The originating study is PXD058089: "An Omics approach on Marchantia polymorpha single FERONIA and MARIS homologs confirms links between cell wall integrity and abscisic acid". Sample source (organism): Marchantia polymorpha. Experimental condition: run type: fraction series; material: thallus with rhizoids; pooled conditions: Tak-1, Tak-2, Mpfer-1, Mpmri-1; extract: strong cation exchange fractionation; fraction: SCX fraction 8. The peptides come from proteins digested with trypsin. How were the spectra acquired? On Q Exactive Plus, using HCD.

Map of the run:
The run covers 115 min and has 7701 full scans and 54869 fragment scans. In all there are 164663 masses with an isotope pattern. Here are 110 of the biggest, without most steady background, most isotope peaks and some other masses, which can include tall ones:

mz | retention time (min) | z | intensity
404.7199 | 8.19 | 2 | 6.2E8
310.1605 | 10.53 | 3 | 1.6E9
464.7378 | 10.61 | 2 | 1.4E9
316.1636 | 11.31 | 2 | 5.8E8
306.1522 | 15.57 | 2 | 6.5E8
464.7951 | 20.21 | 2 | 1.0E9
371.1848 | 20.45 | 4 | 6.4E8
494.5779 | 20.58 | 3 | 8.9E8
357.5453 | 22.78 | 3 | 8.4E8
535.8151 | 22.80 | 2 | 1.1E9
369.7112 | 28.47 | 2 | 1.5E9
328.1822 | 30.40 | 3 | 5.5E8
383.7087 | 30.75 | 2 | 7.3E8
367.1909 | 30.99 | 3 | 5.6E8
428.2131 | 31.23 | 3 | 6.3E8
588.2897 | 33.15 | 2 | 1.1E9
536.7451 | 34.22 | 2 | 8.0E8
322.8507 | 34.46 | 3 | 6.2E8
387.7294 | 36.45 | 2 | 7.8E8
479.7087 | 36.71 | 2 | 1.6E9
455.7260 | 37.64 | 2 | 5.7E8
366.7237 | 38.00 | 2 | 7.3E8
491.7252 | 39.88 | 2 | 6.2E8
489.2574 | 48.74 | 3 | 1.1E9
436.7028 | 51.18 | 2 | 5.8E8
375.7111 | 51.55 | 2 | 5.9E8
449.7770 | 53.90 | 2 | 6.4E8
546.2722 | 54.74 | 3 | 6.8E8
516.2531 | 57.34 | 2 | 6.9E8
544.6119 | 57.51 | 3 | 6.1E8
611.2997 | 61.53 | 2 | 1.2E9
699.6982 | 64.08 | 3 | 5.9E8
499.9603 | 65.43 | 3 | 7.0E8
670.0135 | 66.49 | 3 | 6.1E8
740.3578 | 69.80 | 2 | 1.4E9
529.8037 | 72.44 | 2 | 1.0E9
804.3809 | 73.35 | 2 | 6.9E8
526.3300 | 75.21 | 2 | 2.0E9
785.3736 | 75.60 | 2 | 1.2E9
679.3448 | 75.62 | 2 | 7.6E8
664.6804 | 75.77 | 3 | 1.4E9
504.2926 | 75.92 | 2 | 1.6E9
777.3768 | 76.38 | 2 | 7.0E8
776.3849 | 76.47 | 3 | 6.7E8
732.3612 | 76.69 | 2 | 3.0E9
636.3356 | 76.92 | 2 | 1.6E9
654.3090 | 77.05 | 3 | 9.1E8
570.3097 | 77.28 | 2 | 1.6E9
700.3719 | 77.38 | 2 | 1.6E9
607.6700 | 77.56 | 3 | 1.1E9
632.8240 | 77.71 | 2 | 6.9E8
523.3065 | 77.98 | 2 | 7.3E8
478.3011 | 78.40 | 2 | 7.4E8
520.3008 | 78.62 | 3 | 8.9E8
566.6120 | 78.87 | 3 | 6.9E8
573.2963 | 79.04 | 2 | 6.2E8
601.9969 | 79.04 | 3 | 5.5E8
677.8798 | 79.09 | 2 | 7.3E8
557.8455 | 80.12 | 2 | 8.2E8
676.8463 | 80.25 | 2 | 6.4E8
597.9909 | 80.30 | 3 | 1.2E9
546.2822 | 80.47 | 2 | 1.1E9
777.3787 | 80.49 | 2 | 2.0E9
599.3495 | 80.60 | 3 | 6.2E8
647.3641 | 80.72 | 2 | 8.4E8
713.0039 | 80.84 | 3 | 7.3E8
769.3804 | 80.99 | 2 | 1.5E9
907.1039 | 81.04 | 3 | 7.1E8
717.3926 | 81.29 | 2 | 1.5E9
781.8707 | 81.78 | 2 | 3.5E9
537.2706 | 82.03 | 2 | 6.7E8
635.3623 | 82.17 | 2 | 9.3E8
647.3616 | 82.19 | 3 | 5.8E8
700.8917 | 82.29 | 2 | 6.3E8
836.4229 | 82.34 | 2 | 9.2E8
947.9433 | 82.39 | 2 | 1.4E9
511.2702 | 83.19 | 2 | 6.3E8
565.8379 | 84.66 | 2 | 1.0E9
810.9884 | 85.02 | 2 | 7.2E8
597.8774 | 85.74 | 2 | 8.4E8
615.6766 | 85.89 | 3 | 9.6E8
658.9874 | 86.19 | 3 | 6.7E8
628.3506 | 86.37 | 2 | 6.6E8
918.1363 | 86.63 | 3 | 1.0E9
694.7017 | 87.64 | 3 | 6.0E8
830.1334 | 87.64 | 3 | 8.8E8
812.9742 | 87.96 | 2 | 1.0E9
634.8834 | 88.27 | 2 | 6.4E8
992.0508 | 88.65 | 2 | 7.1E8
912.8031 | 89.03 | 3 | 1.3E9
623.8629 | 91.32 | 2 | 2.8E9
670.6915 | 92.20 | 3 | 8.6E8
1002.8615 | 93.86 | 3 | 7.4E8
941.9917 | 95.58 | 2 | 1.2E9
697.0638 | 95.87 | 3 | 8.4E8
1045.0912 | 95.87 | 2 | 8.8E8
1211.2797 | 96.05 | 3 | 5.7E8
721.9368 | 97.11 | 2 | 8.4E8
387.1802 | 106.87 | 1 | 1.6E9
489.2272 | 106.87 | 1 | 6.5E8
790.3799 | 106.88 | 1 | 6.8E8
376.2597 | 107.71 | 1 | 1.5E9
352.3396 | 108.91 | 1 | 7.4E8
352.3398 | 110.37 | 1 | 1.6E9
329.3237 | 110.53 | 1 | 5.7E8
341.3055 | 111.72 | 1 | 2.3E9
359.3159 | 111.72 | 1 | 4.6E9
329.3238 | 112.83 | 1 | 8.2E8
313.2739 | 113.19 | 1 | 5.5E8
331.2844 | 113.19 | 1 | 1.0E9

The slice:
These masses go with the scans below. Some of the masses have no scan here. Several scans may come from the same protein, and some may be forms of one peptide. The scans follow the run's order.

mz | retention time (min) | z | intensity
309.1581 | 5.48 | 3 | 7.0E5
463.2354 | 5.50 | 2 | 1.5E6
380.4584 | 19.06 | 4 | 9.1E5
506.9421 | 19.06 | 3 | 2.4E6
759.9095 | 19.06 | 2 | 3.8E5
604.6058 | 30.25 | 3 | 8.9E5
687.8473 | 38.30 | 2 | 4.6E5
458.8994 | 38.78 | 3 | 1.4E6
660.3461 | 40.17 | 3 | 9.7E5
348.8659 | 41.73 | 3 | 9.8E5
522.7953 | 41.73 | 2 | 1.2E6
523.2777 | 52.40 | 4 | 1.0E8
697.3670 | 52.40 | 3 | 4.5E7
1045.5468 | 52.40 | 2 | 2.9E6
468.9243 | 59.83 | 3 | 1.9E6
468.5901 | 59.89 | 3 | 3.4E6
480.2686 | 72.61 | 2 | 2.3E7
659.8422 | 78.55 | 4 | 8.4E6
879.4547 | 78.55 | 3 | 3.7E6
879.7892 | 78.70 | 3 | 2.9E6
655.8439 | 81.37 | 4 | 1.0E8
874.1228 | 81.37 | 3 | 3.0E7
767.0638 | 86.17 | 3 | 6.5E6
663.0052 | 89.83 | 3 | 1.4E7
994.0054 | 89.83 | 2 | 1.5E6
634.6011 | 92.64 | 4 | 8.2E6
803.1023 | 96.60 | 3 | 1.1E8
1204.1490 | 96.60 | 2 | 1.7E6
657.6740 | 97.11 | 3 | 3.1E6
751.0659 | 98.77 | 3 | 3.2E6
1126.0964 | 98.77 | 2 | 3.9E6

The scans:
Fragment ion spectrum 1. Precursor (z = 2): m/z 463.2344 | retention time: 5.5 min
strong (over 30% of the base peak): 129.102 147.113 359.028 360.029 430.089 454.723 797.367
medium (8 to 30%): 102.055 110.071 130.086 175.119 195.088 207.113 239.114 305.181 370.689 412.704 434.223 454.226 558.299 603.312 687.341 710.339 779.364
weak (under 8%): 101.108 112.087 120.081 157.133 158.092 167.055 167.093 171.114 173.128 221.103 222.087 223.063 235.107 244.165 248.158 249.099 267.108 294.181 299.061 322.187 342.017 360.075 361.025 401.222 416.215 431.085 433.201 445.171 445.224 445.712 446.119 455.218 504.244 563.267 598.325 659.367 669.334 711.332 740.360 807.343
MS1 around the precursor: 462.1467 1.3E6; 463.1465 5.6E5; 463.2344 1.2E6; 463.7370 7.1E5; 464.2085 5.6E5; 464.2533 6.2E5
Interpreted peaks: 147.113 (y1 +K), 248.158 (y2 +T), 305.181 (y3 +G), 434.223 (y4 +E), 563.267 (y5 +E), 710.339 (y6 +F), 797.367 (y7 +S), 779.364 (b7), 129.102 (y1-H2O), 130.086 (y1-NH3), 416.215 (y4-H2O), 101.108 (a1), 454.226 (precursor-H2O^2+), 454.723 (precursor-NH3^2+), 102.055 (immonium E), 120.081 (immonium F)
Match: KSFEEGTK - 0.99
Protein: 60S ribosomal protein L27 (AXG93_2278s1100, A0A176WHH2)

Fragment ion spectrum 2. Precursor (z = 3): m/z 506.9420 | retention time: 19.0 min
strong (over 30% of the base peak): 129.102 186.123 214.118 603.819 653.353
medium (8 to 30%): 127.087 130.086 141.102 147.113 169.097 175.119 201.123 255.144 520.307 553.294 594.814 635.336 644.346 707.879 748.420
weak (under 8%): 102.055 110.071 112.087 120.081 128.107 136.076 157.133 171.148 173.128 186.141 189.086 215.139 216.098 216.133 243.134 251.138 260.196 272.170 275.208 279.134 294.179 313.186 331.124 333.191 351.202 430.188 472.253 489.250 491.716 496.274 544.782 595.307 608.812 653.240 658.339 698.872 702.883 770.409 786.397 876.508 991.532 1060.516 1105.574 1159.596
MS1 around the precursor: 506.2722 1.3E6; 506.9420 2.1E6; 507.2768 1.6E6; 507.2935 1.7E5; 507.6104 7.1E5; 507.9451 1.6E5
Interpreted peaks: 147.113 (y1 +K), 275.208 (y2 +K), 520.307 (y5 +GTS), 635.336 (y6 +D), 748.420 (y7 +L), 876.508 (y8 +K), 991.532 (y9 +D), 496.274 (y9^2+), 1105.574 (y10 +N), 553.294 (y10^2+), 603.819 (y11^2+ +T), 653.353 (y12^2+ +V), 702.883 (y13^2+ +V), 214.118 (b2 +NV), 313.186 (b3 +V), 129.102 (y1-H2O), 130.086 (y1-NH3), 544.782 (y10-NH3^2+), 594.814 (y11-H2O^2+), 595.307 (y11-NH3^2+), 644.346 (y12-H2O^2+), 186.123 (a2), 173.128 (int(VT-CO)), 189.086 (int(TS)), 201.123 (int(VT)), 216.098 (int(TN)), 216.133 (int(SK)), 331.124 (int(TND)), 430.188 (int(VTND))
Match: NVVTNDKLDGTSKK - 0.99
Protein: 60S ribosomal protein L27 (AXG93_2278s1100, A0A176WHH2)

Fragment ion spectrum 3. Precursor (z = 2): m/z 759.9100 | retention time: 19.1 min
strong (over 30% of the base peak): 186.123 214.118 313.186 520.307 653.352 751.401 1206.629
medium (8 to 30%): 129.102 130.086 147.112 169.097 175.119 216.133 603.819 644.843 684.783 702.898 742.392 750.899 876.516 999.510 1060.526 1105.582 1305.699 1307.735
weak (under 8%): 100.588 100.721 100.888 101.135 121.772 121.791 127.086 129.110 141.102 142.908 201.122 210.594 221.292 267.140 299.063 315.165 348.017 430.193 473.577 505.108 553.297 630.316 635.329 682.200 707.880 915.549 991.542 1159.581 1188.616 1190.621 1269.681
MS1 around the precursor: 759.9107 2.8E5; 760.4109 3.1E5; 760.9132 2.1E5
The same neutral mass as scan 2, in a different charge state and at about the same time. The peaks in common include that scan's y5, y6, y8, y9, y10, y10^2+, y11^2+ and y12^2+.
Interpreted peaks: 147.112 (y1 +K), 520.307 (y5), 635.329 (y6 +D), 876.516 (y8 +KL), 991.542 (y9 +D), 1105.582 (y10 +N), 553.297 (y10^2+), 1206.629 (y11 +T), 603.819 (y11^2+), 1305.699 (y12 +V), 653.352 (y12^2+), 214.118 (b2 +NV), 313.186 (b3 +V), 999.510 (b9), 129.102 (y1-H2O), 130.086 (y1-NH3), 1188.616 (y11-H2O), 644.843 (y12-NH3^2+), 186.123 (a2), 750.899 (precursor-H2O^2+), 751.401 (precursor-NH3^2+), 201.122 (int(VT)), 216.133 (int(SK)), 315.165 (int(VTN)), 430.193 (int(VTND))
Match: NVVTNDKLDGTSKK - 0.99
Protein: 60S ribosomal protein L27 (AXG93_2278s1100, A0A176WHH2)

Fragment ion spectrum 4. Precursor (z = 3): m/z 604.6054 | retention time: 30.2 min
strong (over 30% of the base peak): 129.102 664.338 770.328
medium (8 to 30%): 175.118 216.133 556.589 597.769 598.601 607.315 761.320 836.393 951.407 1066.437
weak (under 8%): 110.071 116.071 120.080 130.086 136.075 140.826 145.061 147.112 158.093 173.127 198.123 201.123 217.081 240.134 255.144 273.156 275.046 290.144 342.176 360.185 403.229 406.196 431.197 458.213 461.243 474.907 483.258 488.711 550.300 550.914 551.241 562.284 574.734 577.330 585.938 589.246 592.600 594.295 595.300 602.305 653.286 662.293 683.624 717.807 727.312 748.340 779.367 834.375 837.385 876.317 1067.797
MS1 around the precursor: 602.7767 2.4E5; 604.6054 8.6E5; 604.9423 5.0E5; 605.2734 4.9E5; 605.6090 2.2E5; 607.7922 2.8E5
Interpreted peaks: 175.118 (y1 +R), 290.144 (y2 +D), 403.229 (y3 +L), 550.300 (y4 +F), 607.315 (y5 +G), 664.338 (y6 +G), 779.367 (y7 +D), 836.393 (y8 +G), 951.407 (y9 +D), 1066.437 (y10 +D), 597.769 (y11^2+ +K), 662.293 (y12^2+ +E), 770.328 (y14^2+ +SE), 834.375 (y15^2+ +K), 556.589 (y15^3+), 145.061 (b2 +GS), 273.156 (b3 +K), 360.185 (b4 +S), 431.197 (b8^2+), 488.711 (b9^2+ +D), 574.734 (b11^2+ +GD), 158.093 (y1-NH3), 589.246 (y11-NH3^2+), 653.286 (y12-H2O^2+), 717.807 (y13-H2O^2+), 761.320 (y14-H2O^2+), 255.144 (b3-H2O), 342.176 (b4-H2O), 598.601 (precursor-H2O^3+), 198.123 (int(SK-H2O)), 216.133 (int(SK)), 217.081 (int(SE)), 120.080 (immonium F)
Match: GSKSEEKDDGDGGFLDR - 0.99
Protein: Water stress and hypersensitive response domain-containing protein (AXG93_4689s1100, A0A176WL85)

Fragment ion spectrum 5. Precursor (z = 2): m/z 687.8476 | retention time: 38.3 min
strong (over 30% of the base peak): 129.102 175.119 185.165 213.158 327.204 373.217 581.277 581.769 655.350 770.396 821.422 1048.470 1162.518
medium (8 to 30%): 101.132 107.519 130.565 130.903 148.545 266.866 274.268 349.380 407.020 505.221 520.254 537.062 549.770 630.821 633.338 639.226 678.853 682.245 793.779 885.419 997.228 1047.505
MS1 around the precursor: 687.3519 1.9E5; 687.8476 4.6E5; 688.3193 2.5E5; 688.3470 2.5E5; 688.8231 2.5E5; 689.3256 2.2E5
Interpreted peaks: 175.119 (y1 +R), 373.217 (y3 +PT), 520.254 (y4 +M(+15.99)), 633.338 (y5 +I), 770.396 (y6 +H), 885.419 (y7 +N(+0.98)), 1048.470 (y8 +Y), 1162.518 (y9 +N), 581.769 (y9^2+), 213.158 (b2 +IV), 327.204 (b3 +N), 821.422 (y7-CH4SO), 549.770 (y9-CH4SO^2+), 185.165 (a2), 678.853 (precursor-H2O^2+)
Match: IVNYN(+0.98)HIM(+15.99)PTR - 0.99
Protein: 60S ribosomal protein L27 (AXG93_2278s1100, A0A176WHH2)

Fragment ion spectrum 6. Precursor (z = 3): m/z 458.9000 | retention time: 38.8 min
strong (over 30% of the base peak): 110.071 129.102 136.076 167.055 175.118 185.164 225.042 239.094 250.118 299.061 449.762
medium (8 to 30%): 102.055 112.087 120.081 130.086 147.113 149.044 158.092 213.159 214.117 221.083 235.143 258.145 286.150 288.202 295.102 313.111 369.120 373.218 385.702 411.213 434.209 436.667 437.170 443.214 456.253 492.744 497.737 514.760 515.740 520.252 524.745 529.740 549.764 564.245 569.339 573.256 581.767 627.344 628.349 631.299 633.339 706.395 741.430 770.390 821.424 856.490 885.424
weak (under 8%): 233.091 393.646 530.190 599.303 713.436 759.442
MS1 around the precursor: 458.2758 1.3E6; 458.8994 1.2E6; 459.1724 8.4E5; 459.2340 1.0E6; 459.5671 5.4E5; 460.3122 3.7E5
Same neutral mass as scan 5, in a different charge state and at about the same time. Recurring here: that scan's b2, y1, y3, y4, y5, y6, y7 and y9^2+.
Interpreted peaks: 175.118 (y1 +R), 373.218 (y3 +PT), 520.252 (y4 +M(+15.99)), 633.339 (y5 +I), 770.390 (y6 +H), 385.702 (y6^2+), 885.424 (y7 +N(+0.98)), 443.214 (y7^2+), 524.745 (y8^2+ +Y), 581.767 (y9^2+ +N), 631.299 (y10^2+ +V), 213.159 (b2 +IV), 158.092 (y1-NH3), 456.253 (y4-CH4SO), 569.339 (y5-CH4SO), 706.395 (y6-CH4SO), 821.424 (y7-CH4SO), 411.213 (y7-CH4SO^2+), 434.209 (y7-H2O^2+), 492.744 (y8-CH4SO^2+), 515.740 (y8-H2O^2+), 549.764 (y9-CH4SO^2+), 573.256 (y9-NH3^2+), 599.303 (y10-CH4SO^2+), 185.164 (a2), 214.117 (int(VN)), 110.071 (immonium H), 112.087 (immonium R-NH3), 136.076 (immonium Y)
Match: IVNYN(+0.98)HIM(+15.99)PTR - 0.99
Protein: 60S ribosomal protein L27 (AXG93_2278s1100, A0A176WHH2)

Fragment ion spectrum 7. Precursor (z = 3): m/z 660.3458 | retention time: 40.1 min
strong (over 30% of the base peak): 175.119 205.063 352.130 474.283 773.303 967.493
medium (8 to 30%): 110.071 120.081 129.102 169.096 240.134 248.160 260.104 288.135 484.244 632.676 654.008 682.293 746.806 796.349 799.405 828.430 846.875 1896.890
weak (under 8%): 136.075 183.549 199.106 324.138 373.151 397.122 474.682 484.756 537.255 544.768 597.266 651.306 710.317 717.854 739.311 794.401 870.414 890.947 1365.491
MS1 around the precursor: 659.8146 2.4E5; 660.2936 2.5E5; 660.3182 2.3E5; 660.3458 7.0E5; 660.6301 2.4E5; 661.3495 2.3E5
Interpreted peaks: -
Match: no confident match

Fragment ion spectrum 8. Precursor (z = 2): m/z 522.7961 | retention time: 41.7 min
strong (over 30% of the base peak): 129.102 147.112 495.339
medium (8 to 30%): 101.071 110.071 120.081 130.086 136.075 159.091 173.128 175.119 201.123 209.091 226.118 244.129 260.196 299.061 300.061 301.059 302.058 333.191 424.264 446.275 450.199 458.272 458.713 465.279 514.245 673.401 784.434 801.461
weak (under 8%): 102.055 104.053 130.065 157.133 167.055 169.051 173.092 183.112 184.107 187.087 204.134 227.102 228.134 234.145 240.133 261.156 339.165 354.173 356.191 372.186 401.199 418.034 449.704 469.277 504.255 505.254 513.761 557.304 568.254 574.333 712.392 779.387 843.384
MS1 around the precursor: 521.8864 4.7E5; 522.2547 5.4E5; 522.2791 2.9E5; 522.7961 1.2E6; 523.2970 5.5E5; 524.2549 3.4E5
Interpreted peaks: 147.112 (y1 +K), 333.191 (y2 +W), 446.275 (y3 +L), 574.333 (y4 +Q), 673.401 (y5 +V), 801.461 (y6 +Q), 465.279 (y7^2+ +K), 244.129 (b2 +DK), 372.186 (b3 +Q), 712.392 (b6 +VQL), 129.102 (y1-H2O), 130.086 (y1-NH3), 557.304 (y4-NH3), 784.434 (y6-NH3), 226.118 (b2-H2O), 227.102 (b2-NH3), 354.173 (b3-H2O), 356.191 (int(QVQ)), 469.277 (int(QVQL)), 101.071 (immonium Q), 159.091 (immonium W)
Match: DKQVQLWK - 0.99
Protein: ESCRT-II complex subunit VPS25 (AXG93_4182s1200, A0A176VFL9)

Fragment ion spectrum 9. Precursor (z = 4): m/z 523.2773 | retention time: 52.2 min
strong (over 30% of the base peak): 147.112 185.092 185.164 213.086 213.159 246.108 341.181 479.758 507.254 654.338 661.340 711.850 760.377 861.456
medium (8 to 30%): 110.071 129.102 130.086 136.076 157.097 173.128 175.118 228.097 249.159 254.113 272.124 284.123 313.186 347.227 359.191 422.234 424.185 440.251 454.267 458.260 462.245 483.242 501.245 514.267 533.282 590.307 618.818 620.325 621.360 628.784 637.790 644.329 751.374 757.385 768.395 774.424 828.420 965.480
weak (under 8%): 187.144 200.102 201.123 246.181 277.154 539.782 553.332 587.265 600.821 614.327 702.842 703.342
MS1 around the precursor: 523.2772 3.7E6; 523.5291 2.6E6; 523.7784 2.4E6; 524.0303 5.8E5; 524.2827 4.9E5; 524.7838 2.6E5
Interpreted peaks: 147.112 (y1 +K), 246.181 (y2 +V), 347.227 (y3 +T), 620.325 (y6 +GSE), 757.385 (y7 +H), 828.420 (y8 +A), 965.480 (y9 +H), 483.242 (y9^2+), 539.782 (y10^2+ +I), 590.307 (y11^2+ +T), 618.818 (y12^2+ +G), 654.338 (y13^2+ +A), 711.850 (y14^2+ +D), 760.377 (y15^2+ +P), 507.254 (y15^3+), 213.159 (b2 +LV), 458.260 (b5 +SGT), 129.102 (y1-H2O), 130.086 (y1-NH3), 702.842 (y14-H2O^2+), 703.342 (y14-NH3^2+), 751.374 (y15-H2O^2+), 440.251 (b5-H2O), 553.332 (b6-H2O), 185.164 (a2), 173.128 (int(TV-CO)), 185.092 (int(PD-CO)), 201.123 (int(TV)), 213.086 (int(PD)), 228.097 (int(SGT-H2O)), 246.108 (int(SGT)), 284.123 (int(PDA)), 359.191 (int(SGTI)), 110.071 (immonium H)
Match: LVSGTIPDAGTIHAHGSETVK - 0.99
Protein: Water stress and hypersensitive response domain-containing protein (AXG93_4689s1100, A0A176WL85)

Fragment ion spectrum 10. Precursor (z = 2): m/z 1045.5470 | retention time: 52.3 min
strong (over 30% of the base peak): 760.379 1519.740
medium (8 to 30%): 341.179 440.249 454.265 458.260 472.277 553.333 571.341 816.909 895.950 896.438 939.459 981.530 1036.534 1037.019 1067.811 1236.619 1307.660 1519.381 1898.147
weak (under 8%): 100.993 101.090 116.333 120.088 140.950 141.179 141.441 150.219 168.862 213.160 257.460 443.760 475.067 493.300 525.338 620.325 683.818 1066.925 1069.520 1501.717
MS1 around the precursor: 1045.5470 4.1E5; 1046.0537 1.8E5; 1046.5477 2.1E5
Same neutral mass as scan 9, in a different charge state and at about the same time. Shared peaks include that scan's b2, b5, y6 and y15^2+.
Interpreted peaks: 620.325 (y6), 1236.619 (y12), 1307.660 (y13 +A), 1519.740 (y15 +PD), 760.379 (y15^2+), 816.909 (y16^2+ +I), 895.950 (y18^2+ +GT), 939.459 (y19^2+ +S), 213.160 (b2 +LV), 458.260 (b5 +SGT), 571.341 (b6 +I), 1501.717 (y15-H2O), 440.249 (b5-H2O), 553.333 (b6-H2O), 1036.534 (precursor-H2O^2+), 1037.019 (precursor-NH3^2+)
Match: LVSGTIPDAGTIHAHGSETVK - 0.90
Protein: Water stress and hypersensitive response domain-containing protein (AXG93_4689s1100, A0A176WL85)

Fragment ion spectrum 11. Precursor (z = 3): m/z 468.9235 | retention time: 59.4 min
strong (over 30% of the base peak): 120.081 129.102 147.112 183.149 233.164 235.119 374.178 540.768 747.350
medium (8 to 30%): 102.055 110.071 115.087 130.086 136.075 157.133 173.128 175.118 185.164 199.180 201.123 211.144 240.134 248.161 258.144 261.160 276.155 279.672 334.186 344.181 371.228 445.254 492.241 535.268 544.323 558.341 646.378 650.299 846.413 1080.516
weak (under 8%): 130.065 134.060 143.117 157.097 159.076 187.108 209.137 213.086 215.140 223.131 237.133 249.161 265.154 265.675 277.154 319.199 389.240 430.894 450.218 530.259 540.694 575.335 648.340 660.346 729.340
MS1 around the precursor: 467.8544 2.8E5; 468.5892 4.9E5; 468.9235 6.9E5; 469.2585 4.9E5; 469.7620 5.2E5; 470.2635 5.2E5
Interpreted peaks: 147.112 (y1 +K), 248.161 (y2 +T), 319.199 (y3 +A), 535.268 (y5 +SE), 650.299 (y6 +D), 747.350 (y7 +P), 374.178 (y7^2+), 846.413 (y8 +V), 492.241 (y9^2+ +H), 1080.516 (y10 +P), 540.768 (y10^2+), 430.894 (y12^3+ +PL), 211.144 (b2 +LP), 558.341 (b5 +LPH), 279.672 (b5^2+), 129.102 (y1-H2O), 130.086 (y1-NH3), 729.340 (y7-H2O), 183.149 (a2), 334.186 (int(PHV)), 445.254 (int(PLPH)), 544.323 (int(PLPHV)), 102.055 (immonium E), 110.071 (immonium H)
Match: LPLPHVPDSEATK via the M+1 peak - 0.99
Protein: Bifunctional lysine-specific demethylase and histidyl-hydroxylase (AXG93_3271s1430, A0A176VMV2)

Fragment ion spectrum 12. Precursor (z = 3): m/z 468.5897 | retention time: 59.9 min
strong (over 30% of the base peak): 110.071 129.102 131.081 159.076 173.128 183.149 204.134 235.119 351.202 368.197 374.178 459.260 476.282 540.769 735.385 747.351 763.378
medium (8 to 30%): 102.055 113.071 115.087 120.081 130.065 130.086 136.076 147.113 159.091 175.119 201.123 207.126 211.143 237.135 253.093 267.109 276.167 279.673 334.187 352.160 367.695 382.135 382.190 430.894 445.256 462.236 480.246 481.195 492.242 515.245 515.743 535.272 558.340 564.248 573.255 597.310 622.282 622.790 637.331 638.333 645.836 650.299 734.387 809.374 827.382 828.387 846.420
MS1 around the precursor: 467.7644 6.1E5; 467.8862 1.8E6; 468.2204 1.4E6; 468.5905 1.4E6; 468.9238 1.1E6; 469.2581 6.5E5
Interpreted peaks: 147.113 (y1 +K), 535.272 (y5), 650.299 (y6 +D), 747.351 (y7 +P), 374.178 (y7^2+), 846.420 (y8 +V), 492.242 (y9^2+ +H), 540.769 (y10^2+ +P), 597.310 (y11^2+ +L), 645.836 (y12^2+ +P), 430.894 (y12^3+), 211.143 (b2 +LP), 558.340 (b5 +LPH), 279.673 (b5^2+), 129.102 (y1-H2O), 130.086 (y1-NH3), 183.149 (a2), 334.187 (int(PHV)), 445.256 (int(PLPH)), 102.055 (immonium E), 110.071 (immonium H)
Match: LPLPHVPDSEATK - 0.99
Protein: Bifunctional lysine-specific demethylase and histidyl-hydroxylase (AXG93_3271s1430, A0A176VMV2)

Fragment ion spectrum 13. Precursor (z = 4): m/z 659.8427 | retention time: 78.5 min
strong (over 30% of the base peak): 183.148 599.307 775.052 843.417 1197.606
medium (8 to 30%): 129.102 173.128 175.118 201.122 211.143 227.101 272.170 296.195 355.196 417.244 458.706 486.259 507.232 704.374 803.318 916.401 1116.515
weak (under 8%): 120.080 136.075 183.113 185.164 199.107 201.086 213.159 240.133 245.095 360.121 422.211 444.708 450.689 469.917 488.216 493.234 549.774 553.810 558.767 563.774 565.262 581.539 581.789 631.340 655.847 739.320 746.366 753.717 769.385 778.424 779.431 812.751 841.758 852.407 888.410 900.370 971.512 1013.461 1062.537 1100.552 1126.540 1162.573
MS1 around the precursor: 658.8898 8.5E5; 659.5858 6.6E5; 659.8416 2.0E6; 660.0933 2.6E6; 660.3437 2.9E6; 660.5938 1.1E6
Interpreted peaks: 175.118 (y1 +R), 417.244 (y3 +LE), 631.340 (y5 +VD), 746.366 (y6 +D), 843.417 (y7 +P), 422.211 (y7^2+), 971.512 (y8 +K), 486.259 (y8^2+), 1100.552 (y9 +E), 1197.606 (y10 +P), 599.307 (y10^2+), 655.847 (y11^2+ +I), 704.374 (y12^2+ +P), 469.917 (y12^3+), 775.052 (y20^3+), 581.539 (y20^4+), 812.751 (y21^3+ +I), 841.758 (y22^3+ +S), 201.122 (b2 +IS), 1116.515 (b10), 558.767 (b10^2+), 183.113 (b2-H2O), 296.195 (b3-H2O), 173.128 (a2), 183.148 (int(IP-CO)), 199.107 (int(PE-CO)), 211.143 (int(IP)), 227.101 (int(PE)), 245.095 (int(PM(+15.99))), 355.196 (int(PEK)), 360.121 (int(PM(+15.99)D)), 488.216 (int(PM(+15.99)DK)), 581.789 (y20^4+ isotope)
Match: ISIPM(+15.99)DKEGEIPIPEKPDVDLER - 0.99
Protein: Water stress and hypersensitive response domain-containing protein (AXG93_4689s1100, A0A176WL85)

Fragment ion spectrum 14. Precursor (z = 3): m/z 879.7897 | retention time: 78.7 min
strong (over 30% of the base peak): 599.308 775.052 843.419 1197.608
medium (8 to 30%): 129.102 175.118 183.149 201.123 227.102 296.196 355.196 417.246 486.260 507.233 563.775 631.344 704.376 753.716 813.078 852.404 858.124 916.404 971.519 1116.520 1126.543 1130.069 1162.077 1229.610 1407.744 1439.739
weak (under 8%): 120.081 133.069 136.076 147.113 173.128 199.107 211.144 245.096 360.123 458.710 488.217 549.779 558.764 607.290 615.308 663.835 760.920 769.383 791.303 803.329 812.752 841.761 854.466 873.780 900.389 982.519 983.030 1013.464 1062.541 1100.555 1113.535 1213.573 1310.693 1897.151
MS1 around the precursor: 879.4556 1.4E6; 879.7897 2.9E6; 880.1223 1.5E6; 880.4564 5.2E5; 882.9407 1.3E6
Interpreted peaks: 175.118 (y1 +R), 417.246 (y3 +LE), 631.344 (y5 +VD), 843.419 (y7 +PD), 971.519 (y8 +K), 486.260 (y8^2+), 1100.555 (y9 +E), 1197.608 (y10 +P), 599.308 (y10^2+), 1310.693 (y11 +I), 1407.744 (y12 +P), 704.376 (y12^2+), 760.920 (y13^2+ +I), 982.519 (y17^2+), 1162.077 (y20^2+ +PM(+15.99)D), 775.052 (y20^3+), 812.752 (y21^3+ +I), 841.761 (y22^3+ +S), 201.123 (b2 +IS), 1116.520 (b10), 558.764 (b10^2+), 1229.610 (b11 +I), 615.308 (b11^2+), 663.835 (b12^2+ +P), 1439.739 (b13 +I), 1130.069 (y20-CH4SO^2+), 296.196 (b3-H2O), 173.128 (a2), 858.124 (precursor-CH4SO^3+), 873.780 (precursor-NH3^3+), 183.149 (int(IP-CO)), 199.107 (int(PE-CO)), 211.144 (int(IP)), 227.102 (int(PE)), 245.096 (int(PM(+15.99))), 355.196 (int(PEK)), 360.123 (int(PM(+15.99)D)), 488.217 (int(PM(+15.99)DK))
Match: ISIPM(+15.99)DKEGEIPIPEKPDVDLER via the M+1 peak - 0.98
Protein: Water stress and hypersensitive response domain-containing protein (AXG93_4689s1100, A0A176WL85)

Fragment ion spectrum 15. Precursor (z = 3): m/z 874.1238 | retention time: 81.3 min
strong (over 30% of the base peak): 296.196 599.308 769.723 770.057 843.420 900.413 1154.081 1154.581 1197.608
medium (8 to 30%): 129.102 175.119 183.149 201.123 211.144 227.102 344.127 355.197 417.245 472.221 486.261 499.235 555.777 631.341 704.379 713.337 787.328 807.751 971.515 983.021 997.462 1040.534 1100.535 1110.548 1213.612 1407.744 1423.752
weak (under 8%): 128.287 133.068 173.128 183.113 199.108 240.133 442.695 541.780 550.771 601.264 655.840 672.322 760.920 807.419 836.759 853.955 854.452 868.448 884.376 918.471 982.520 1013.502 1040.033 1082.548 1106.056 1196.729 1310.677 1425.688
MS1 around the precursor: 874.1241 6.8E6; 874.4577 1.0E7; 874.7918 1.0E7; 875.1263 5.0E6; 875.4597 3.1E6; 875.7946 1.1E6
Compared with scan 13, the neutral mass is about 15.99 Da lighter. Recurring here: scan 13's y3, y5, y7, y8, y8^2+, y10, y10^2+ and y12^2+. Shifted by that mass, divided by the ion's charge: that scan's b10 to 1100.535, b10^2+ to 550.771, y20^3+ to 769.723, y21^3+ to 807.419.
Interpreted peaks: 175.119 (y1 +R), 417.245 (y3 +LE), 631.341 (y5 +VD), 843.420 (y7 +PD), 971.515 (y8 +K), 486.261 (y8^2+), 1197.608 (y10 +PE), 599.308 (y10^2+), 1407.744 (y12 +PI), 704.379 (y12^2+), 853.955 (y15^2+ +GEI), 918.471 (y16^2+ +E), 982.520 (y17^2+ +K), 1040.033 (y18^2+ +D), 1154.081 (y20^2+ +PM), 769.723 (y20^3+), 807.419 (y21^3+ +I), 201.123 (b2 +IS), 1100.535 (b10), 550.771 (b10^2+), 1213.612 (b11 +I), 1310.677 (b12 +P), 655.840 (b12^2+), 1423.752 (b13 +I), 1082.548 (y9-H2O), 541.780 (y9-H2O^2+), 183.113 (b2-H2O), 296.196 (b3-H2O), 173.128 (a2), 868.448 (precursor-NH3^3+), 183.149 (int(IP-CO)), 199.108 (int(PE-CO)), 211.144 (int(IP)), 227.102 (int(PE)), 344.127 (int(PMD)), 355.197 (int(PEK)), 472.221 (int(PMDK)), 601.264 (int(PMDKE)), 770.057 (y20^3+ isotope), 807.751 (y21^3+ isotope), 854.452 (y15^2+ isotope), 983.021 (y17^2+ isotope), 1040.534 (y18^2+ isotope), 1154.581 (y20^2+ isotope)
Match: ISIPMDKEGEIPIPEKPDVDLER - 0.99
Protein: Water stress and hypersensitive response domain-containing protein (AXG93_4689s1100, A0A176WL85)

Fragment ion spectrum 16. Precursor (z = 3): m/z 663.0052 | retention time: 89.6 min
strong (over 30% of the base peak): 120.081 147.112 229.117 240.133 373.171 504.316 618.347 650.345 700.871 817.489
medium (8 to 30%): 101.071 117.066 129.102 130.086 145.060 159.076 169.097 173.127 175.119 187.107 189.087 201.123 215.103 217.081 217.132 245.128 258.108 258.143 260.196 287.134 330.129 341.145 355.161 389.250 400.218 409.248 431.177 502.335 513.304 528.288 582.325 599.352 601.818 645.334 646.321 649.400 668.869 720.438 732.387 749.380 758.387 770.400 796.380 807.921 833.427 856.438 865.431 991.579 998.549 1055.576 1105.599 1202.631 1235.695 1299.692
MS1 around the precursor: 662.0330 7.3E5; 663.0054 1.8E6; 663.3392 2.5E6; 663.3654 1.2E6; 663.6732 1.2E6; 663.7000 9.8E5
Interpreted peaks: 147.112 (y1 +K), 260.196 (y2 +L), 504.316 (y4 +PF), 998.549 (y8), 1055.576 (y9 +G), 528.288 (y9^2+), 1202.631 (y10 +F), 601.818 (y10^2+), 1299.692 (y11 +P), 650.345 (y11^2+), 700.871 (y12^2+ +T), 758.387 (y13^2+ +D), 807.921 (y14^2+ +V), 865.431 (y15^2+ +D), 145.060 (b2 +GS), 258.143 (b3 +I), 373.171 (b4 +D), 129.102 (y1-H2O), 130.086 (y1-NH3), 1235.695 (y11-CH4SO), 618.347 (y11-CH4SO^2+), 668.869 (y12-CH4SO^2+), 749.380 (y13-H2O^2+), 856.438 (y15-H2O^2+), 240.133 (b3-H2O), 355.161 (b4-H2O), 117.066 (a2), 173.127 (int(SI-CO)), 187.107 (int(DV-CO)), 189.087 (int(DT-CO)), 201.123 (int(SI)), 215.103 (int(DV)), 217.081 (int(DT)), 217.132 (int(PF-CO)), 229.117 (int(ID)), 245.128 (int(PF)), 330.129 (int(DVD)), 431.177 (int(DVDT)), 120.081 (immonium F)
Match: GSIDVDTPFGPM(+15.99)HLPFLK - 0.99
Protein: Water stress and hypersensitive response domain-containing protein (AXG93_4689s1100, A0A176WL85)
Another precursor seems to contribute: SAQLIGEAISSNPAFITLR (3+, m/z 663.37): 159.076 (b2), 175.119 (y1), 287.134 (b3), 389.250 (y3), 400.218 (b4), 502.335 (y4), 513.304 (b5), 649.400 (y5), 720.438 (y6), 770.400 (b8), 817.489 (y7), 1105.599 (y10)

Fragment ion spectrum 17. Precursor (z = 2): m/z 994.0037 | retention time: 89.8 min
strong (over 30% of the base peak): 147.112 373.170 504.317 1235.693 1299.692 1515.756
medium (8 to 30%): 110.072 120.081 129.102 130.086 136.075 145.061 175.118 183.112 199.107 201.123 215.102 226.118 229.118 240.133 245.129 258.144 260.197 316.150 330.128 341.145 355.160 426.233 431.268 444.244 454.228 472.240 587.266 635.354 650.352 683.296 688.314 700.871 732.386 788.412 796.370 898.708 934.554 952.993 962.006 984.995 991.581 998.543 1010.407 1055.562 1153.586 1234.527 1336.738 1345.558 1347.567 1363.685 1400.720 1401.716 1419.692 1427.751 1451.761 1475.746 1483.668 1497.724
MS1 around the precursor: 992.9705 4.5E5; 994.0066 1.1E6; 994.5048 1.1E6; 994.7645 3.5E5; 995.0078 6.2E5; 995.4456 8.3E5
Same neutral mass as scan 16, at another charge and at about the same time. Shared peaks include that scan's y1, y2, y4, y8, y9, y11, y11^2+ and y12^2+.
Interpreted peaks: 147.112 (y1 +K), 260.197 (y2 +L), 504.317 (y4 +PF), 998.543 (y8), 1055.562 (y9 +G), 1299.692 (y11 +PF), 650.352 (y11^2+), 1400.720 (y12 +T), 700.871 (y12^2+), 1515.756 (y13 +D), 145.061 (b2 +GS), 258.144 (b3 +I), 373.170 (b4 +D), 472.240 (b5 +V), 587.266 (b6 +D), 688.314 (b7 +T), 1483.668 (b14), 129.102 (y1-H2O), 130.086 (y1-NH3), 934.554 (y8-CH4SO), 1235.693 (y11-CH4SO), 1336.738 (y12-CH4SO), 1451.761 (y13-CH4SO), 240.133 (b3-H2O), 355.160 (b4-H2O), 454.228 (b5-H2O), 1419.692 (b14-CH4SO), 444.244 (a5), 962.006 (precursor-CH4SO^2+), 984.995 (precursor-H2O^2+), 183.112 (int(SI-H2O)), 199.107 (int(TP)), 201.123 (int(SI)), 215.102 (int(DV)), 229.118 (int(ID)), 245.129 (int(PF)), 316.150 (int(SID)), 330.128 (int(DVD)), 683.296 (int(PFGPM(+15.99)H)), 110.072 (immonium H), 120.081 (immonium F), 1401.716 (y12 isotope)
Match: GSIDVDTPFGPM(+15.99)HLPFLK - 0.99
Protein: Water stress and hypersensitive response domain-containing protein (AXG93_4689s1100, A0A176WL85)

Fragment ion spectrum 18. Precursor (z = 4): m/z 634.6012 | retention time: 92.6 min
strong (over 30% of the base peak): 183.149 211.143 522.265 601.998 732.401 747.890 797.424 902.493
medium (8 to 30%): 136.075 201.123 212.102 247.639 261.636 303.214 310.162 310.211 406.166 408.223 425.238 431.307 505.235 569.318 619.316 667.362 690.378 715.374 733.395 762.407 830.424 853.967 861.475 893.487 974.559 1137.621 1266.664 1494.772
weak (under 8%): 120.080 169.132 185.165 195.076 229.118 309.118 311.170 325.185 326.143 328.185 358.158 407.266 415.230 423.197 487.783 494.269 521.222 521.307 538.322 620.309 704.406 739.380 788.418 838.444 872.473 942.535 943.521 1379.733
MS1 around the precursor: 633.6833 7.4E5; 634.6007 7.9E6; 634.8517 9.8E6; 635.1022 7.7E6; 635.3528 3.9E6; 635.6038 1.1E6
Interpreted peaks: 303.214 (y2 +RK), 431.307 (y3 +K), 762.407 (y6 +ESD), 861.475 (y7 +V), 974.559 (y8 +L), 487.783 (y8^2+), 1137.621 (y9 +Y), 569.318 (y9^2+), 1266.664 (y10 +E), 690.378 (y11^2+ +I), 1494.772 (y12 +D), 747.890 (y12^2+), 797.424 (y13^2+ +V), 853.967 (y14^2+ +L), 902.493 (y15^2+ +P), 601.998 (y15^3+), 212.102 (b2 +NP), 326.143 (b3 +N), 423.197 (b4 +P), 522.265 (b5 +V), 619.316 (b6 +P), 732.401 (b7 +I), 942.535 (b9 +PL), 739.380 (y12-NH3^2+), 788.418 (y13-H2O^2+), 893.487 (y15-H2O^2+), 195.076 (b2-NH3), 309.118 (b3-NH3), 406.166 (b4-NH3), 505.235 (b5-NH3), 715.374 (b7-NH3), 494.269 (a5), 704.406 (a7), 183.149 (int(PI-CO)), 201.123 (int(DI-CO)), 211.143 (int(PI)), 229.118 (int(DI)), 310.211 (int(VPI)), 311.170 (int(NPV)), 328.185 (int(LVD)), 358.158 (int(DIE)), 407.266 (int(PVPI)), 408.223 (int(PNPV)), 425.238 (int(PLVD)), 521.222 (int(DIEY)), 538.322 (int(PLVDI)), 667.362 (int(PLVDIE)), 136.075 (immonium Y)
Match: NPNPVPIPLVDIEYLVESDKRK - 0.90; alternatively PNNPVPIPLVDIEYLVESDKRK - 0.05
Two adjacent residues could be the other way round.
Protein: Water stress and hypersensitive response domain-containing protein (AXG93_4689s1100, A0A176WL85)

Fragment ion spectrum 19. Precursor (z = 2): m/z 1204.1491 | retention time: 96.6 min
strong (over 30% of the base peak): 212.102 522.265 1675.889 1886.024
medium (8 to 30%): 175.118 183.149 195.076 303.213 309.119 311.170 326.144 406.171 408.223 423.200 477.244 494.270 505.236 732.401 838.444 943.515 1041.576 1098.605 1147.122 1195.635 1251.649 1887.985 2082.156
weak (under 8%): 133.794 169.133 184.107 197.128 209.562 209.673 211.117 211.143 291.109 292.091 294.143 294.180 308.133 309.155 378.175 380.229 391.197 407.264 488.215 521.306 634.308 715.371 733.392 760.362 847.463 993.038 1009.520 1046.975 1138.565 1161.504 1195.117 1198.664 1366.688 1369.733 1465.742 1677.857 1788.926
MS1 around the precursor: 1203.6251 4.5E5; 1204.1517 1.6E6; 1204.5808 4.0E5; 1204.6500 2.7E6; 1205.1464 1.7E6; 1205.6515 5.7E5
Against scan 18, this peptide measures about 128.09 Da lighter. The peaks in common include scan 18's b2, b3, b4, b5 and b7. Shifted by that mass: scan 18's y2 to 175.118 (y1 here), y3 to 303.213 (y2 here), y6 to 634.308 (y5 here), y7 to 733.392 (y6 here), y9 to 1009.520 (y8 here).
Interpreted peaks: 175.118 (y1 +R), 303.213 (y2 +K), 634.308 (y5 +ESD), 733.392 (y6 +V), 1009.520 (y8 +YL), 1138.565 (y9 +E), 1251.649 (y10 +I), 1366.688 (y11 +D), 1465.742 (y12 +V), 1675.889 (y14 +PL), 838.444 (y14^2+), 1886.024 (y16 +PI), 943.515 (y16^2+), 993.038 (y17^2+ +V), 2082.156 (y18 +P), 1041.576 (y18^2+), 1098.605 (y19^2+ +N), 1147.122 (y20^2+ +P), 212.102 (b2 +NP), 326.144 (b3 +N), 423.200 (b4 +P), 522.265 (b5 +V), 732.401 (b7 +PI), 195.076 (b2-NH3), 308.133 (b3-H2O), 309.119 (b3-NH3), 406.171 (b4-NH3), 505.236 (b5-NH3), 715.371 (b7-NH3), 184.107 (a2), 494.270 (a5), 1195.635 (precursor-NH3^2+), 169.133 (int(PV-CO)), 183.149 (int(PI-CO)), 197.128 (int(PV)), 211.143 (int(PI)), 294.180 (int(PVP)), 309.155 (int(PNP)), 311.170 (int(NPV)), 407.264 (int(PVPI)), 408.223 (int(PNPV))
Match: NPNPVPIPLVDIEYLVESDKR - 0.99
Protein: Water stress and hypersensitive response domain-containing protein (AXG93_4689s1100, A0A176WL85)

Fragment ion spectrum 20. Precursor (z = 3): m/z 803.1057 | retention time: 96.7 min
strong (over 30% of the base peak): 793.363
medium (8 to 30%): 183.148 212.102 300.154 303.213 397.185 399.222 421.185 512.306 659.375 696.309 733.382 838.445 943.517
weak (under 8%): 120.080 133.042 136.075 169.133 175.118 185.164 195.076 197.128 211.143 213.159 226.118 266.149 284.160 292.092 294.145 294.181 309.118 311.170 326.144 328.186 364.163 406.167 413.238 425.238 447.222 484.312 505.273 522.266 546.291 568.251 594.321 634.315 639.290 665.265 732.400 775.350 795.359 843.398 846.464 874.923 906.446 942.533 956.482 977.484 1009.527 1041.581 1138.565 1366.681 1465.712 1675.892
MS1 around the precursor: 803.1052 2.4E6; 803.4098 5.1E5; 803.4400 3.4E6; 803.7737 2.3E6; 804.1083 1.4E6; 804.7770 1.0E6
Same neutral mass as scan 19, in a different charge state and at about the same time. The peaks in common include scan 19's y6, y8, y9, y11, y14, y14^2+, y16^2+ and y18^2+.
Interpreted peaks: 175.118 (y1 +R), 303.213 (y2 +K), 505.273 (y4 +SD), 634.315 (y5 +E), 733.382 (y6 +V), 846.464 (y7 +L), 1009.527 (y8 +Y), 1138.565 (y9 +E), 1366.681 (y11 +DI), 1675.892 (y14 +PLV), 838.445 (y14^2+), 943.517 (y16^2+ +PI), 1041.581 (y18^2+ +PV), 212.102 (b2 +NP), 326.144 (b3 +N), 522.266 (b5 +PV), 732.400 (b7 +PI), 942.533 (b9 +PL), 195.076 (b2-NH3), 309.118 (b3-NH3), 406.167 (b4-NH3), 294.181 (int(PVP)), 311.170 (int(NPV)), 425.238 (int(PLVD)), 136.075 (immonium Y)
Match: NPNPVPIPLVDIEYLVESDKR - 0.90
Protein: Water stress and hypersensitive response domain-containing protein (AXG93_4689s1100, A0A176WL85)
Another precursor seems to contribute: VLDALFPSVLGGTC(+57.02)AIPGAFGC(+57.02)GK (3+, m/z 803.08): 213.159 (b2), 328.186 (b3), 364.163 (y3), 399.222 (b4), 421.185 (y4), 512.306 (b5), 568.251 (y5), 639.290 (y6), 659.375 (b6), 696.309 (y7), 793.363 (y8), 906.446 (y9), 977.484 (y10)

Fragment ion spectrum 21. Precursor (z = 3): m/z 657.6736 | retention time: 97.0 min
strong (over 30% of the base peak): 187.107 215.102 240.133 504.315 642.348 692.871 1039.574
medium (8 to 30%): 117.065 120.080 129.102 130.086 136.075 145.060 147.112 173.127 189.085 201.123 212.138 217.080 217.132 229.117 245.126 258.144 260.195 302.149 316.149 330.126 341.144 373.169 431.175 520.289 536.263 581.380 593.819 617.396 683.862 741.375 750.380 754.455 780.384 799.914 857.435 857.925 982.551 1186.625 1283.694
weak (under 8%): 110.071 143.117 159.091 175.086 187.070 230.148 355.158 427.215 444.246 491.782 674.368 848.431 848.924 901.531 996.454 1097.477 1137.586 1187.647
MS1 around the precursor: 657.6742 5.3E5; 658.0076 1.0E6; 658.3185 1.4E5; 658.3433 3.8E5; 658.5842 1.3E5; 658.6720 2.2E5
Against scan 17, this peptide measures about 15.99 Da lighter. Shared peaks include scan 17's b2, b3, b4, y1, y2 and y4. Moved by the same mass, divided by the ion's charge: that scan's y8 to 982.551, y9 to 1039.574, y11 to 1283.694, y11^2+ to 642.348, y12^2+ to 692.871.
Interpreted peaks: 147.112 (y1 +K), 260.195 (y2 +L), 504.315 (y4 +PF), 617.396 (y5 +L), 754.455 (y6 +H), 982.551 (y8 +PM), 491.782 (y8^2+), 1039.574 (y9 +G), 520.289 (y9^2+), 1186.625 (y10 +F), 593.819 (y10^2+), 1283.694 (y11 +P), 642.348 (y11^2+), 692.871 (y12^2+ +T), 750.380 (y13^2+ +D), 799.914 (y14^2+ +V), 857.435 (y15^2+ +D), 145.060 (b2 +GS), 258.144 (b3 +I), 373.169 (b4 +D), 129.102 (y1-H2O), 130.086 (y1-NH3), 683.862 (y12-H2O^2+), 741.375 (y13-H2O^2+), 848.431 (y15-H2O^2+), 848.924 (y15-NH3^2+), 240.133 (b3-H2O), 355.158 (b4-H2O), 117.065 (a2), 230.148 (a3), 173.127 (int(SI-CO)), 187.107 (int(DV-CO)), 189.085 (int(DT-CO)), 201.123 (int(SI)), 215.102 (int(DV)), 217.080 (int(DT)), 217.132 (int(PF-CO)), 229.117 (int(ID)), 245.126 (int(PF)), 302.149 (int(PFG)), 316.149 (int(SID)), 330.126 (int(DVD)), 431.175 (int(DVDT)), 110.071 (immonium H), 120.080 (immonium F)
Match: GSIDVDTPFGPMHLPFLK - 0.99
Protein: Water stress and hypersensitive response domain-containing protein (AXG93_4689s1100, A0A176WL85)

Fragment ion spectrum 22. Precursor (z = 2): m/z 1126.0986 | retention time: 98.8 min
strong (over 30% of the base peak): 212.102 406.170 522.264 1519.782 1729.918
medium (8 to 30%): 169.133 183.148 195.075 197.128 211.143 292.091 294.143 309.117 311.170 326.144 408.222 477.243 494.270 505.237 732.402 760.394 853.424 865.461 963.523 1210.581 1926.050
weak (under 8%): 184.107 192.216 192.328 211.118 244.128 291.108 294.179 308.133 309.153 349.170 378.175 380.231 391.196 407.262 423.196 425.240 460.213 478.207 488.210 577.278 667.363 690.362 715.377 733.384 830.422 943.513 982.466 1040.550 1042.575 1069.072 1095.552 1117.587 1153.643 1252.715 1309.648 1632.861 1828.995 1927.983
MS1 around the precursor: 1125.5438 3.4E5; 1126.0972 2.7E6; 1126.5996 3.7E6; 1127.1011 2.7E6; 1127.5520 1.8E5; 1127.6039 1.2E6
Compared with scan 19, the neutral mass is about 156.10 Da lighter. The peaks in common include scan 19's b2, b3, b4, b5 and b7. Shifted by that mass: that scan's y5 to 478.207 (y4 here), y6 to 577.278 (y5 here), y8 to 853.424 (y7 here), y9 to 982.466 (y8 here), y10 to 1095.552 (y9 here).
Interpreted peaks: 349.170 (y3 +SDK), 478.207 (y4 +E), 577.278 (y5 +V), 690.362 (y6 +L), 853.424 (y7 +Y), 982.466 (y8 +E), 1095.552 (y9 +I), 1210.581 (y10 +D), 1309.648 (y11 +V), 1519.782 (y13 +PL), 760.394 (y13^2+), 1632.861 (y14 +I), 1729.918 (y15 +P), 865.461 (y15^2+), 1828.995 (y16 +V), 1926.050 (y17 +P), 963.523 (y17^2+), 1069.072 (y19^2+ +PN), 212.102 (b2 +NP), 326.144 (b3 +N), 423.196 (b4 +P), 522.264 (b5 +V), 732.402 (b7 +PI), 244.128 (y2-H2O), 195.075 (b2-NH3), 308.133 (b3-H2O), 309.117 (b3-NH3), 406.170 (b4-NH3), 505.237 (b5-NH3), 715.377 (b7-NH3), 184.107 (a2), 494.270 (a5), 1117.587 (precursor-NH3^2+), 169.133 (int(PV-CO)), 183.148 (int(PI-CO)), 197.128 (int(PV)), 211.143 (int(PI)), 294.179 (int(PVP)), 309.153 (int(PNP)), 311.170 (int(NPV)), 407.262 (int(PVPI)), 408.222 (int(PNPV)), 425.240 (int(PLVD)), 667.363 (int(PLVDIE))
Match: NPNPVPIPLVDIEYLVESDK - 0.99
Protein: Water stress and hypersensitive response domain-containing protein (AXG93_4689s1100, A0A176WL85)

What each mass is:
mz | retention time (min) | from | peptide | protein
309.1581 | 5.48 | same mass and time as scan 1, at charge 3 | KSFEEGTK | 60S ribosomal protein L27 (A0A176WHH2)
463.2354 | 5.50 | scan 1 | KSFEEGTK | 60S ribosomal protein L27 (A0A176WHH2)
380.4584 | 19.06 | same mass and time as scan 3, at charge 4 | NVVTNDKLDGTSKK | 60S ribosomal protein L27 (A0A176WHH2)
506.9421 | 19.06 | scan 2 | NVVTNDKLDGTSKK | 60S ribosomal protein L27 (A0A176WHH2)
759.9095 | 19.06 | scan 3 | NVVTNDKLDGTSKK | 60S ribosomal protein L27 (A0A176WHH2)
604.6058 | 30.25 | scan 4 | GSKSEEKDDGDGGFLDR | Water stress and hypersensitive response domain-containing protein (A0A176WL85)
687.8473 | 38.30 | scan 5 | IVNYN(+0.98)HIM(+15.99)PTR | 60S ribosomal protein L27 (A0A176WHH2)
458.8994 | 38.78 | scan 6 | IVNYN(+0.98)HIM(+15.99)PTR | 60S ribosomal protein L27 (A0A176WHH2)
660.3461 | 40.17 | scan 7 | unknown | -
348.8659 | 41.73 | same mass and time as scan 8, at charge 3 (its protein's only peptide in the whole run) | DKQVQLWK | ESCRT-II complex subunit VPS25 (A0A176VFL9) (rests on one peptide)
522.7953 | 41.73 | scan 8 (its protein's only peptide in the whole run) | DKQVQLWK | ESCRT-II complex subunit VPS25 (A0A176VFL9) (rests on one peptide)
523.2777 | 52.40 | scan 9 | LVSGTIPDAGTIHAHGSETVK | Water stress and hypersensitive response domain-containing protein (A0A176WL85)
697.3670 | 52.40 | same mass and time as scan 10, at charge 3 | LVSGTIPDAGTIHAHGSETVK | Water stress and hypersensitive response domain-containing protein (A0A176WL85)
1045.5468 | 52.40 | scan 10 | LVSGTIPDAGTIHAHGSETVK | Water stress and hypersensitive response domain-containing protein (A0A176WL85)
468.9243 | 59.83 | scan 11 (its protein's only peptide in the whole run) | LPLPHVPDSEATK via the M+1 peak | Bifunctional lysine-specific demethylase and histidyl-hydroxylase (A0A176VMV2) (rests on one peptide)
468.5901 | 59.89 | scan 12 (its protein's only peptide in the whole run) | LPLPHVPDSEATK | Bifunctional lysine-specific demethylase and histidyl-hydroxylase (A0A176VMV2) (rests on one peptide)
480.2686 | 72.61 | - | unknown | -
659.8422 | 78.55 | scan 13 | ISIPM(+15.99)DKEGEIPIPEKPDVDLER | Water stress and hypersensitive response domain-containing protein (A0A176WL85)
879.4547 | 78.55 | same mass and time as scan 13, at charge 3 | ISIPM(+15.99)DKEGEIPIPEKPDVDLER | Water stress and hypersensitive response domain-containing protein (A0A176WL85)
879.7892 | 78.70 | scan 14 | ISIPM(+15.99)DKEGEIPIPEKPDVDLER via the M+1 peak | Water stress and hypersensitive response domain-containing protein (A0A176WL85)
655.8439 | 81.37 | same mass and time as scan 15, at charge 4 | ISIPMDKEGEIPIPEKPDVDLER | Water stress and hypersensitive response domain-containing protein (A0A176WL85)
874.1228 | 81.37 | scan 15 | ISIPMDKEGEIPIPEKPDVDLER | Water stress and hypersensitive response domain-containing protein (A0A176WL85)
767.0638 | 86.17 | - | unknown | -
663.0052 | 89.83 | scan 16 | GSIDVDTPFGPM(+15.99)HLPFLK | Water stress and hypersensitive response domain-containing protein (A0A176WL85)
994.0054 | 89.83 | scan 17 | GSIDVDTPFGPM(+15.99)HLPFLK | Water stress and hypersensitive response domain-containing protein (A0A176WL85)
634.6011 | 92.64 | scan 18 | NPNPVPIPLVDIEYLVESDKRK | Water stress and hypersensitive response domain-containing protein (A0A176WL85)
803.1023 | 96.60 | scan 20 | NPNPVPIPLVDIEYLVESDKR | Water stress and hypersensitive response domain-containing protein (A0A176WL85)
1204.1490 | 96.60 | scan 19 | NPNPVPIPLVDIEYLVESDKR | Water stress and hypersensitive response domain-containing protein (A0A176WL85)
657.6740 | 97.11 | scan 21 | GSIDVDTPFGPMHLPFLK | Water stress and hypersensitive response domain-containing protein (A0A176WL85)
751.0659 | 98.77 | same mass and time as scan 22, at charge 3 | NPNPVPIPLVDIEYLVESDK | Water stress and hypersensitive response domain-containing protein (A0A176WL85)
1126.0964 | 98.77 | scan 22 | NPNPVPIPLVDIEYLVESDK | Water stress and hypersensitive response domain-containing protein (A0A176WL85)

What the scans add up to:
- Scans 1, 2, 3, 5 and 6: 3 peptides of 60S ribosomal protein L27 (AXG93_2278s1100, A0A176WHH2). These scans cover residues 27-34, 74-84 and 93-106 of its 135 residues.
- Scans 4, 9, 10, 13, 14, 15, 16, 17, 18, 19, 20, 21 and 22: 7 peptides of Water stress and hypersensitive response domain-containing protein (AXG93_4689s1100, A0A176WL85). These scans cover residues 11-27, 75-117, 158-180 and 278-295 of its 340 residues.